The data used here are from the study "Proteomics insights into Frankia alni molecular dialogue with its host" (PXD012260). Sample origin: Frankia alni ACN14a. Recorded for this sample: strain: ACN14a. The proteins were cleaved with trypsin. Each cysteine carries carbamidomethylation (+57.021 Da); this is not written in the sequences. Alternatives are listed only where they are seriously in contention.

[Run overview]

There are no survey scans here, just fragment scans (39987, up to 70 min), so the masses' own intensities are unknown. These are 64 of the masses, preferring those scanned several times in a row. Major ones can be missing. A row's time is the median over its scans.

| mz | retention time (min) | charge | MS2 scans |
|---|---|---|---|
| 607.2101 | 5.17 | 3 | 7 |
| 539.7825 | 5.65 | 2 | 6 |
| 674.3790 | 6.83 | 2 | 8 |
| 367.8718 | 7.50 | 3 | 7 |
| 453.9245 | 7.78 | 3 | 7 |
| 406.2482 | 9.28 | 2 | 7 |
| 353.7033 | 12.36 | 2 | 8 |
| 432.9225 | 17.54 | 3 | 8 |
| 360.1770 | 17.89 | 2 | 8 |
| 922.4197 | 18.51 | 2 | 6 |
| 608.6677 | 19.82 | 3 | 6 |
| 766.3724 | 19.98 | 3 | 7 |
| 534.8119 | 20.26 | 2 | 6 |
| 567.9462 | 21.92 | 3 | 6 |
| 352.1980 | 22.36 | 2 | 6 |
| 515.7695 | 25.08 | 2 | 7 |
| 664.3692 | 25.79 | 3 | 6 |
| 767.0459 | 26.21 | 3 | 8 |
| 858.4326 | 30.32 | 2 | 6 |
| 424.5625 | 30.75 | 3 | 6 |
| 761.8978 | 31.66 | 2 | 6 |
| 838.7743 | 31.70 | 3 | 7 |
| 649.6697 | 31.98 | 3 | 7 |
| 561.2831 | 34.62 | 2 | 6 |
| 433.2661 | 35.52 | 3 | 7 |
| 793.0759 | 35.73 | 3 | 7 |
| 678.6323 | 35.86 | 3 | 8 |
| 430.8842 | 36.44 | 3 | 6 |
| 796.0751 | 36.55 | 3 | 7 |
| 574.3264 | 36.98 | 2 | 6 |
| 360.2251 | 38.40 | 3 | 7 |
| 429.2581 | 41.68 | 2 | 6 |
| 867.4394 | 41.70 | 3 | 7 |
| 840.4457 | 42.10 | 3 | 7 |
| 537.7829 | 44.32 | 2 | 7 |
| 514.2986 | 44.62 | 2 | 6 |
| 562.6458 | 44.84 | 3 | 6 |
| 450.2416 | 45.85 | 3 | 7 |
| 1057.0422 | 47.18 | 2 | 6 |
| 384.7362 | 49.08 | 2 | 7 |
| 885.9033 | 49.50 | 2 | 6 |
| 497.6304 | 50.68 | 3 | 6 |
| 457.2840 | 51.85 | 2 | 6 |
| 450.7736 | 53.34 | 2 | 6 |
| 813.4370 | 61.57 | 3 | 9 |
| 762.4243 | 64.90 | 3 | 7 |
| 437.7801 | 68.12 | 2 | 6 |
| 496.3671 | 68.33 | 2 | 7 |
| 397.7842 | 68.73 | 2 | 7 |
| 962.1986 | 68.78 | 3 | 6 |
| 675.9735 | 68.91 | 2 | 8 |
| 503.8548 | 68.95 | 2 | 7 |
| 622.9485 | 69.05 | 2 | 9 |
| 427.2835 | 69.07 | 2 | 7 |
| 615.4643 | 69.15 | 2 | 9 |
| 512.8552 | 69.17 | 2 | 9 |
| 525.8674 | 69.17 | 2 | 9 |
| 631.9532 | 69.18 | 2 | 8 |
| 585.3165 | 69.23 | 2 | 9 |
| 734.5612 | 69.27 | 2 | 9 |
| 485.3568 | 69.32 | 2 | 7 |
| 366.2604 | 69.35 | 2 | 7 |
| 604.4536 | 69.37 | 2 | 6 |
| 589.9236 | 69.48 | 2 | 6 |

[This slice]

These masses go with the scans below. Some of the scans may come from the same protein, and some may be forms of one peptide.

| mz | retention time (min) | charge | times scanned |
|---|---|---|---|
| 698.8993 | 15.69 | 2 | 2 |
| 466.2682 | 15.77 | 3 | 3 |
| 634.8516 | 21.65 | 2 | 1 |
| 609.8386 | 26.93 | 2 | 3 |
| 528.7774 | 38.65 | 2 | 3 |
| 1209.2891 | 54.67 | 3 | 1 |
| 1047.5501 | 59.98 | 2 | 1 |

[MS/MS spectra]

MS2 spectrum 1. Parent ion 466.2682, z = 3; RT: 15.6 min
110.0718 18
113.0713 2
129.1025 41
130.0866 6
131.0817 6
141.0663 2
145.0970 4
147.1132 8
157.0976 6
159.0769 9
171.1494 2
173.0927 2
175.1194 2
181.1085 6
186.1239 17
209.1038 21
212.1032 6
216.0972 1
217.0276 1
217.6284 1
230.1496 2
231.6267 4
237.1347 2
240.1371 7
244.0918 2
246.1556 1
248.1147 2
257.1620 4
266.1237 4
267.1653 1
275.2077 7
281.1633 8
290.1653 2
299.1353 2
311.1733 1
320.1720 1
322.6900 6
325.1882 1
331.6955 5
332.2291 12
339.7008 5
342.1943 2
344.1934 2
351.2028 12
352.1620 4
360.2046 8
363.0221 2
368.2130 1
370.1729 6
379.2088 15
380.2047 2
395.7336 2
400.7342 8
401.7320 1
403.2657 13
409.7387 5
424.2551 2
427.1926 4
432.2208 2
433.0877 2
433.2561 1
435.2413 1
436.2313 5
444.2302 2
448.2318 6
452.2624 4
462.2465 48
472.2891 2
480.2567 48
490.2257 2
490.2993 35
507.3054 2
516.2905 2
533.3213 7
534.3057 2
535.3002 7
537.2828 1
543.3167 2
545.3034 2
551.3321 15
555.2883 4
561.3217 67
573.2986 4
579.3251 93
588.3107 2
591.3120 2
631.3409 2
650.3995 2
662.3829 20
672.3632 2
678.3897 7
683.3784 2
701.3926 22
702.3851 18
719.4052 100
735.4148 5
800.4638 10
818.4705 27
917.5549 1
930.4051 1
First choice: HAGLTVVGTASAGKK (confidence 0.99)
Marked peaks: 147.11 (y1 +K); 275.21 (y2 +K); 332.23 (y3 +G); 403.27 (y4 +A); 490.30 (y5 +S); 662.38 (y7 +TA); 331.70 (y7^2); 719.41 (y8 +G); 360.20 (y8^2); 818.47 (y9 +V); 409.74 (y9^2); 209.10 (b2 +HA); 266.12 (b3 +G); 379.21 (b4 +L); 480.26 (b5 +T); 579.33 (b6 +V); 290.17 (b6^2); 678.39 (b7 +V); 339.70 (b7^2); 735.41 (b8 +G); 368.21 (b8^2); 129.10 (y1-H2O); 130.09 (y1-NH3); 472.29 (y5-H2O); 322.69 (y7-H2O^2); 701.39 (y8-H2O); 702.39 (y8-NH3); 351.20 (y8-H2O^2); 800.46 (y9-H2O); 400.73 (y9-H2O^2); 248.11 (b3-H2O); 462.25 (b5-H2O); 231.63 (b5-H2O^2); 281.16 (b6-H2O^2); 181.11 (a2); 452.26 (a5); 551.33 (a6); 650.40 (a7); 131.08 (int(GT-CO)); 141.07 (int(GT-H2O)); 145.10 (int(TA-CO)); 157.10 (int(VG)); 159.08 (int(GT)); 173.09 (int(TA)); 186.12 (int(GK)); 216.10 (int(SAG)); 257.16 (int(AGK)); 344.19 (int(SAGK)); 110.07 (imm(H))

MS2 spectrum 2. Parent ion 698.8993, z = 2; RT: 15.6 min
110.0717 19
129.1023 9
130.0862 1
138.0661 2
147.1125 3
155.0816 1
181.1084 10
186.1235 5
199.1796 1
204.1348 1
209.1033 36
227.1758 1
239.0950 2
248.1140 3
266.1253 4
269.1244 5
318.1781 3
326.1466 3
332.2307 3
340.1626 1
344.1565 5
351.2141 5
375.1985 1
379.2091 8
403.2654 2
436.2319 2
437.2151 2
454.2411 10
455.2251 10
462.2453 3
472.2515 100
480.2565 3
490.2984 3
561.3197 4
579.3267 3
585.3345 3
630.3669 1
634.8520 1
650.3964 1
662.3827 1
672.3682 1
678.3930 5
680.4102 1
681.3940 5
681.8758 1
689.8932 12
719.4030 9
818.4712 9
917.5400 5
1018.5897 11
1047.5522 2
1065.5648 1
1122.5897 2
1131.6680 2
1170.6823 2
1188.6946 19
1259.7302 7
Same neutral mass as scan 1, in a different charge state and at about the same time. Recurring here: that scan's b7, y1, y3, y4, y5, y7, y8 and y9.
First choice: HAGLTVVGTASAGKK (confidence 0.99)
Marked peaks: 147.11 (y1 +K); 332.23 (y3 +GK); 403.27 (y4 +A); 490.30 (y5 +S); 662.38 (y7 +TA); 719.40 (y8 +G); 818.47 (y9 +V); 917.54 (y10 +V); 1018.59 (y11 +T); 1131.67 (y12 +L); 1188.69 (y13 +G); 1259.73 (y14 +A); 630.37 (y14^2); 209.10 (b2 +HA); 266.13 (b3 +G); 379.21 (b4 +L); 480.26 (b5 +T); 579.33 (b6 +V); 678.39 (b7 +V); 1065.56 (b12); 1122.59 (b13 +G); 129.10 (y1-H2O); 130.09 (y1-NH3); 1170.68 (y13-H2O); 248.11 (b3-H2O); 462.25 (b5-H2O); 561.32 (b6-H2O); 1047.55 (b12-H2O); 181.11 (a2); 351.21 (a4); 650.40 (a7); 689.89 (prec-H2O^2); 186.12 (int(GK)); 110.07 (imm(H))

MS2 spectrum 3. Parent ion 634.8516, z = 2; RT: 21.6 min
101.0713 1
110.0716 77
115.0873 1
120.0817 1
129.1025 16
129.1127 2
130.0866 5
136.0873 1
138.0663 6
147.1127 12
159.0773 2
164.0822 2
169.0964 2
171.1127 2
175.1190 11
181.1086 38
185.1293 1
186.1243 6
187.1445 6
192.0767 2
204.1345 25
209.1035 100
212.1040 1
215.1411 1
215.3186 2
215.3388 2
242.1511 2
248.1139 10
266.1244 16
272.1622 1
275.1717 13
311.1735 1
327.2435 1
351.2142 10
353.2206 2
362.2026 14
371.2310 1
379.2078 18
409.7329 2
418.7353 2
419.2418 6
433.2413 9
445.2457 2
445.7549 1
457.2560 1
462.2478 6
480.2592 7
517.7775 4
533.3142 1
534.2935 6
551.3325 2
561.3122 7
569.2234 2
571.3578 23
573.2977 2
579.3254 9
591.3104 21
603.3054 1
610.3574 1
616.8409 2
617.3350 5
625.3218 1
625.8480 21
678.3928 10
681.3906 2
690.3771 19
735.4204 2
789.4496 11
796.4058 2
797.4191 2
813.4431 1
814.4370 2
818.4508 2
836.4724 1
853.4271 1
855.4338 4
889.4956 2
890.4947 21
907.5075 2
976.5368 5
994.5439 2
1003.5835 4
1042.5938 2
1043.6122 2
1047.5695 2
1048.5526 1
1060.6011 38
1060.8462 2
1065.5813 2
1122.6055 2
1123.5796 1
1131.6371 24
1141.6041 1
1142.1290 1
Compared with scan 1, this peptide measures about 128.09 Da lighter. Shared peaks include scan 1's b2, b3, b4, b5, b6, b7, b8 and y1. Moved by the same mass: that scan's y3 to 204.13 (y2 here), y4 to 275.17 (y3 here), y5 to 362.20 (y4 here), y7 to 534.29 (y6 here), y8 to 591.31 (y7 here).
First choice: HAGLTVVGTASAGK (confidence 0.99)
Marked peaks: 147.11 (y1 +K); 204.13 (y2 +G); 275.17 (y3 +A); 362.20 (y4 +S); 433.24 (y5 +A); 534.29 (y6 +T); 591.31 (y7 +G); 690.38 (y8 +V); 789.45 (y9 +V); 890.49 (y10 +T); 445.75 (y10^2); 1003.58 (y11 +L); 1060.60 (y12 +G); 1131.64 (y13 +A); 209.10 (b2 +HA); 266.12 (b3 +G); 379.21 (b4 +L); 480.26 (b5 +T); 579.33 (b6 +V); 678.39 (b7 +V); 735.42 (b8 +G); 836.47 (b9 +T); 418.74 (b9^2); 907.51 (b10 +A); 994.54 (b11 +S); 1065.58 (b12 +A); 1122.61 (b13 +G); 129.10 (y1-H2O); 130.09 (y1-NH3); 186.12 (y2-H2O); 573.30 (y7-H2O); 1042.59 (y12-H2O); 248.11 (b3-H2O); 462.25 (b5-H2O); 561.31 (b6-H2O); 818.45 (b9-H2O); 409.73 (b9-H2O^2); 889.50 (b10-H2O); 445.25 (b10-H2O^2); 976.54 (b11-H2O); 1047.57 (b12-H2O); 181.11 (a2); 351.21 (a4); 551.33 (a6); 625.85 (prec-H2O^2); 159.08 (int(GT)); 171.11 (int(GL)); 187.14 (int(LT-CO)); 215.14 (int(LT)); 242.15 (int(AGL)); 272.16 (int(GLT)); 371.23 (int(GLTV)); 110.07 (imm(H))

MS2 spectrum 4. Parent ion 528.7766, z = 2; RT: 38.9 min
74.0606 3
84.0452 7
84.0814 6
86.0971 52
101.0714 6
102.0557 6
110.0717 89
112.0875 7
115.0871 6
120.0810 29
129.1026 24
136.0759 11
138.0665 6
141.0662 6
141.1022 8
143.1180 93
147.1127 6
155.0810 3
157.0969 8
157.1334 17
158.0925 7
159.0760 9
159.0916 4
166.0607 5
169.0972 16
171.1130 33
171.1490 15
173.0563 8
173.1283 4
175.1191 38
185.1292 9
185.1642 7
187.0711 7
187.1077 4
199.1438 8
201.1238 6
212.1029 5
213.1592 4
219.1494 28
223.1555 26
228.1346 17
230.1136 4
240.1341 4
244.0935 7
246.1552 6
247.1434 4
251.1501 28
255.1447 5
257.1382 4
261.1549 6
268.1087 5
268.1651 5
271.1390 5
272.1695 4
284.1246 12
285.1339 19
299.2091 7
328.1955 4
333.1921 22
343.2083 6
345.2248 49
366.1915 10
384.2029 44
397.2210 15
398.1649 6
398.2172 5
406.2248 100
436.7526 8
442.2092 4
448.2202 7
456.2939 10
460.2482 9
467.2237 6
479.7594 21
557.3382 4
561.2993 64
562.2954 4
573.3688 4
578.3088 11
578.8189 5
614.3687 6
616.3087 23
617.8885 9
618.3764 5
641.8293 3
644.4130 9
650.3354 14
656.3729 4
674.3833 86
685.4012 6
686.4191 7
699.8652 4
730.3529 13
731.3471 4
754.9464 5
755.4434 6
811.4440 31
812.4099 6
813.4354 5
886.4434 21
First choice: AVGVNPADWK (confidence 0.99)
Marked peaks: 147.11 (y1 +K); 333.19 (y2 +W); 448.22 (y3 +D); 616.31 (y5 +PA); 730.35 (y6 +N); 886.44 (y8 +GV); 171.11 (b2 +AV); 228.13 (b3 +G); 129.10 (y1-H2O); 143.12 (a2); 84.08 (imm(K-NH3)); 159.09 (imm(W))
Further peaks fit a co-eluting peptide: VFHLTDLGR (2+), giving 175.12 (y1); 247.14 (b2); 345.22 (y3); 384.20 (b3); 561.30 (y5); 674.38 (y6); 811.44 (y7)

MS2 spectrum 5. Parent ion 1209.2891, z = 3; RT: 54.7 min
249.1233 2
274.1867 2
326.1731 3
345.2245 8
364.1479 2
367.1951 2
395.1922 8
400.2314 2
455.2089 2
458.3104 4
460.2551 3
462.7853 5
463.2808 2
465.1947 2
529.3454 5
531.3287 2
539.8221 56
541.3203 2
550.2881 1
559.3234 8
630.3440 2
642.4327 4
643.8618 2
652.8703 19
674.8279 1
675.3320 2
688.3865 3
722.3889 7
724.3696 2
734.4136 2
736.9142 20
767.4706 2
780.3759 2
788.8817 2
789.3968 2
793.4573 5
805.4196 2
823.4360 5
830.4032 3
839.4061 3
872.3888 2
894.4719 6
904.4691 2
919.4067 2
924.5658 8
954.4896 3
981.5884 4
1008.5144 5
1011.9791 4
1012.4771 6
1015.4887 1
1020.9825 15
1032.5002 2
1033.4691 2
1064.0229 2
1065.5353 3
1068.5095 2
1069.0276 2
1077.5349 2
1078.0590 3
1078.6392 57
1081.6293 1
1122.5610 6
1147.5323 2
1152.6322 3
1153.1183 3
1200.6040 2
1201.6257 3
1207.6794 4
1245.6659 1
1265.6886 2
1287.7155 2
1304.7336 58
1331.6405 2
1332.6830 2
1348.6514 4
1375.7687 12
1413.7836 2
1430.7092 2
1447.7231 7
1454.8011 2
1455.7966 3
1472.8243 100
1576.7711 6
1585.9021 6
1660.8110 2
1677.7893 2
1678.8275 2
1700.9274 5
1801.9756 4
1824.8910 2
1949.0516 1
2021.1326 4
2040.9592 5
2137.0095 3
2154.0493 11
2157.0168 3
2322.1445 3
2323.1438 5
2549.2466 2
First choice: PKAYVYTANGGPEVETFTDLPAPEPGPGQLAIAVR (confidence 0.99)
Marked peaks: 274.19 (y2 +VR); 345.22 (y3 +A); 458.31 (y4 +I); 529.35 (y5 +A); 642.43 (y6 +L); 924.57 (y9 +PGQ); 462.79 (y9^2); 981.59 (y10 +G); 1078.64 (y11 +P); 539.82 (y11^2); 1207.68 (y12 +E); 1304.73 (y13 +P); 652.87 (y13^2); 1375.77 (y14 +A); 688.39 (y14^2); 1472.82 (y15 +P); 736.91 (y15^2); 1585.90 (y16 +L); 793.46 (y16^2); 1700.93 (y17 +D); 1801.98 (y18 +T); 1949.05 (y19 +F); 460.26 (b4); 559.32 (b5 +V); 722.39 (b6 +Y); 823.44 (b7 +T); 894.47 (b8 +A); 1008.51 (b9 +N); 1065.54 (b10 +G); 1122.56 (b11 +G); 1348.65 (b13 +PE); 674.83 (b13^2); 1447.72 (b14 +V); 724.37 (b14^2); 1576.77 (b15 +E); 788.88 (b15^2); 839.41 (b16^2 +T); 1824.89 (b17 +F); 2040.96 (b19 +TD); 1020.98 (b19^2); 2154.05 (b20 +L); 1077.53 (b20^2); 2322.14 (b22 +PA); 1287.72 (y13-NH3); 643.86 (y13-H2O^2); 1454.80 (y15-H2O); 1455.80 (y15-NH3); 541.32 (b5-H2O); 805.42 (b7-H2O); 1331.64 (b13-NH3); 1430.71 (b14-NH3); 780.38 (b15-NH3^2); 830.40 (b16-H2O^2); 1011.98 (b19-H2O^2); 1012.48 (b19-NH3^2); 2137.01 (b20-NH3); 1068.51 (b20-H2O^2); 531.33 (a5); 249.12 (int(TF)); 326.17 (int(PEV)); 364.15 (int(FTD)); 395.19 (int(PAPE)); 465.19 (int(TFTD)); 675.33 (b13^2 13C); 2323.14 (b22 13C)

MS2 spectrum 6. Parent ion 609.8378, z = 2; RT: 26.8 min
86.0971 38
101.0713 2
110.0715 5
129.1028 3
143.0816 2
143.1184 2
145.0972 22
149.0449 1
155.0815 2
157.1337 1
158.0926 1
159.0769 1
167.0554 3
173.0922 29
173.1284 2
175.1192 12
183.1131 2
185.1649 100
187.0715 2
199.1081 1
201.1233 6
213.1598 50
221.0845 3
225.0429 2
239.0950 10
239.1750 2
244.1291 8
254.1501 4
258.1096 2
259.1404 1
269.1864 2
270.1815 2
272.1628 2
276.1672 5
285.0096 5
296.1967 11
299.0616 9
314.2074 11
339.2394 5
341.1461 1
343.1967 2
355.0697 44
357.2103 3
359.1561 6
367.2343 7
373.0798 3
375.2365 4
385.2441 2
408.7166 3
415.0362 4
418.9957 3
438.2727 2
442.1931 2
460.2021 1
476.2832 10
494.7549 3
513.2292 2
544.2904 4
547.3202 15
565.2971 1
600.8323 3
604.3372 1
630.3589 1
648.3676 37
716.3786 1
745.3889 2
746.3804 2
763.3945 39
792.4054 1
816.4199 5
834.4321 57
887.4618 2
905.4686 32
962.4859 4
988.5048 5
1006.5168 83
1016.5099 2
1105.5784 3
First choice: LVTAADTATVTR (confidence 0.99)
Marked peaks: 175.12 (y1 +R); 276.17 (y2 +T); 375.24 (y3 +V); 476.28 (y4 +T); 547.32 (y5 +A); 648.37 (y6 +T); 763.39 (y7 +D); 834.43 (y8 +A); 905.47 (y9 +A); 1006.52 (y10 +T); 1105.58 (y11 +V); 213.16 (b2 +LV); 314.21 (b3 +T); 385.24 (b4 +A); 158.09 (y1-NH3); 259.14 (y2-NH3); 630.36 (y6-H2O); 745.39 (y7-H2O); 816.42 (y8-H2O); 408.72 (y8-H2O^2); 887.46 (y9-H2O); 988.50 (y10-H2O); 494.75 (y10-H2O^2); 544.29 (y11-H2O^2); 296.20 (b3-H2O); 367.23 (b4-H2O); 438.27 (b5-H2O); 185.16 (a2); 600.83 (prec-H2O^2); 143.08 (int(AA)); 145.10 (int(TA-CO)); 155.08 (int(TA-H2O)); 159.08 (int(AD-CO)); 173.09 (int(TA)); 173.13 (int(VT-CO)); 183.11 (int(VT-H2O)); 187.07 (int(AD)); 201.12 (int(VT)); 244.13 (int(TAA)); 254.15 (int(VTA-H2O)); 258.11 (int(AAD)); 272.16 (int(VTA)); 343.20 (int(VTAA)); 359.16 (int(TAAD)); 86.10 (imm(L/I))

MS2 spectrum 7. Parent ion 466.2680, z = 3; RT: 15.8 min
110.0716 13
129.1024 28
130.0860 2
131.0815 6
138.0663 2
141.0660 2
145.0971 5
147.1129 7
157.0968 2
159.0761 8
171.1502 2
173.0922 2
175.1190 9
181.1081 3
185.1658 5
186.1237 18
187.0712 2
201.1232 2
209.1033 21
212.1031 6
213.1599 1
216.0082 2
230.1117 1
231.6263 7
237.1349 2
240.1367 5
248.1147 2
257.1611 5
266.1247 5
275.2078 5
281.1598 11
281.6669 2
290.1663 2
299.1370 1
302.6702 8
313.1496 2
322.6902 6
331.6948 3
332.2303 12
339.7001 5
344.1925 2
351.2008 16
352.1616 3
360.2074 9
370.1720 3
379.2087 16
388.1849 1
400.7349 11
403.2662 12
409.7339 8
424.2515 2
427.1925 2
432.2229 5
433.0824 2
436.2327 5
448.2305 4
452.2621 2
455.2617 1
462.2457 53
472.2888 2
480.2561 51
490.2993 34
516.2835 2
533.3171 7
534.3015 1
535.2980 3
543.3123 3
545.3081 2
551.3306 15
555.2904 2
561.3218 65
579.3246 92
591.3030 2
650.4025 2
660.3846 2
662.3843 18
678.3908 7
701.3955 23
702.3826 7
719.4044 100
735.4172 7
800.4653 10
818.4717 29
The same precursor as scan 1 and at about the same time. The peaks in common include that scan's y3, y4, y5, y7, y7^2, y8, y8^2 and y9.
First choice: HAGLTVVGTASAGKK (confidence 0.99)
Marked peaks: 147.11 (y1 +K); 275.21 (y2 +K); 332.23 (y3 +G); 403.27 (y4 +A); 490.30 (y5 +S); 662.38 (y7 +TA); 331.69 (y7^2); 719.40 (y8 +G); 360.21 (y8^2); 818.47 (y9 +V); 209.10 (b2 +HA); 266.12 (b3 +G); 379.21 (b4 +L); 480.26 (b5 +T); 579.32 (b6 +V); 290.17 (b6^2); 678.39 (b7 +V); 339.70 (b7^2); 735.42 (b8 +G); 129.10 (y1-H2O); 130.09 (y1-NH3); 472.29 (y5-H2O); 322.69 (y7-H2O^2); 701.40 (y8-H2O); 702.38 (y8-NH3); 351.20 (y8-H2O^2); 800.47 (y9-H2O); 400.73 (y9-H2O^2); 248.11 (b3-H2O); 462.25 (b5-H2O); 231.63 (b5-H2O^2); 281.16 (b6-H2O^2); 660.38 (b7-H2O); 181.11 (a2); 452.26 (a5); 551.33 (a6); 650.40 (a7); 131.08 (int(GT-CO)); 141.07 (int(GT-H2O)); 145.10 (int(TA-CO)); 157.10 (int(VG)); 159.08 (int(GT)); 173.09 (int(TA)); 186.12 (int(GK)); 201.12 (int(TV)); 212.10 (int(GTA-H2O)); 230.11 (int(GTA)); 257.16 (int(AGK)); 344.19 (int(SAGK)); 110.07 (imm(H))

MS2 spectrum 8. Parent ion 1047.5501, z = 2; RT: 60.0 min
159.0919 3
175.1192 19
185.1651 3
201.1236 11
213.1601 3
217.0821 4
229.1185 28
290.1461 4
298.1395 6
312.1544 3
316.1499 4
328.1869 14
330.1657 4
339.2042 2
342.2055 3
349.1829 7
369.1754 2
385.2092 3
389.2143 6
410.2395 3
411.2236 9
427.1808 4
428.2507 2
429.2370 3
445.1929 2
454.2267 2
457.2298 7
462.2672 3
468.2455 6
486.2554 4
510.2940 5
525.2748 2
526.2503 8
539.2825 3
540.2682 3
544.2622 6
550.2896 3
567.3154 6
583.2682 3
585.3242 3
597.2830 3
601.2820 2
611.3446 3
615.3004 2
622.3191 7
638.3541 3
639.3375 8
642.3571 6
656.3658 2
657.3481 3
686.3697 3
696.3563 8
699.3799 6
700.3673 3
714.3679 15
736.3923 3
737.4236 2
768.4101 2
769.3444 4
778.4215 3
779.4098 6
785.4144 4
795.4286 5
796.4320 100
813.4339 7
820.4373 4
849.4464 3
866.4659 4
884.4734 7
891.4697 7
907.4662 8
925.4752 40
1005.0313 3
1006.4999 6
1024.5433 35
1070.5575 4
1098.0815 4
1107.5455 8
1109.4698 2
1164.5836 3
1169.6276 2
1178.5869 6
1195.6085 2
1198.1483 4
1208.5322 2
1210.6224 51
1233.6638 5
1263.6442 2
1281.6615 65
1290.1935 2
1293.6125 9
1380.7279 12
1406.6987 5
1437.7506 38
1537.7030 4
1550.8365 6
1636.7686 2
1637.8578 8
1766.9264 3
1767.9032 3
First choice: DLVESLGVAWVEPGPGVVDR (confidence 0.99)
Marked peaks: 175.12 (y1 +R); 290.15 (y2 +D); 389.21 (y3 +V); 642.36 (y6 +PGV); 699.38 (y7 +G); 796.43 (y8 +P); 925.48 (y9 +E); 1024.54 (y10 +V); 1210.62 (y11 +W); 1281.66 (y12 +A); 1380.73 (y13 +V); 1437.75 (y14 +G); 1550.84 (y15 +L); 1637.86 (y16 +S); 229.12 (b2 +DL); 328.19 (b3 +V); 457.23 (b4 +E); 544.26 (b5 +S); 657.35 (b6 +L); 714.37 (b7 +G); 813.43 (b8 +V); 884.47 (b9 +A); 1070.56 (b10 +W); 1169.63 (b11 +V); 778.42 (y8-H2O); 779.41 (y8-NH3); 907.47 (y9-H2O); 1263.64 (y12-H2O); 526.25 (b5-H2O); 639.34 (b6-H2O); 696.36 (b7-H2O); 795.43 (b8-H2O); 866.47 (b9-H2O); 201.12 (a2); 429.24 (a4); 686.37 (a7); 185.17 (int(LV-CO)); 213.16 (int(LV)); 217.08 (int(ES)); 298.14 (int(VES-H2O)); 312.15 (int(ESL-H2O)); 316.15 (int(VES)); 330.17 (int(ESL)); 342.21 (int(LVE)); 468.25 (int(PGVVD)); 159.09 (imm(W))

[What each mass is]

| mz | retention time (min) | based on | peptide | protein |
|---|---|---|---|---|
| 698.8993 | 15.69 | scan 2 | HAGLTVVGTASAGKK | Zinc-binding NADP-dependent dehydrogenase (Q0RGA1) |
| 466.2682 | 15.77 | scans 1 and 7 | HAGLTVVGTASAGKK | Zinc-binding NADP-dependent dehydrogenase (Q0RGA1) |
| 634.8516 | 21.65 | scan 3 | HAGLTVVGTASAGK | Zinc-binding NADP-dependent dehydrogenase (Q0RGA1) |
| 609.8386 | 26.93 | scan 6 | LVTAADTATVTR | Zinc-binding NADP-dependent dehydrogenase (Q0RGA1) |
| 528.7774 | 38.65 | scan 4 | AVGVNPADWK | Zinc-binding NADP-dependent dehydrogenase (Q0RGA1) |
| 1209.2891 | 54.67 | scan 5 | PKAYVYTANGGPEVETFTDLPAPEPGPGQLAIAVR | Zinc-binding NADP-dependent dehydrogenase (Q0RGA1) |
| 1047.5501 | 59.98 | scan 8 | DLVESLGVAWVEPGPGVVDR | Zinc-binding NADP-dependent dehydrogenase (Q0RGA1) |

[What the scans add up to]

- Scans 1, 2, 3, 4, 5, 6, 7 and 8: 6 peptides of Zinc-binding NADP-dependent dehydrogenase (FRAAL4847, Q0RGA1). These scans cover residues 9-53, 172-206 and 249-260 of its 322 residues.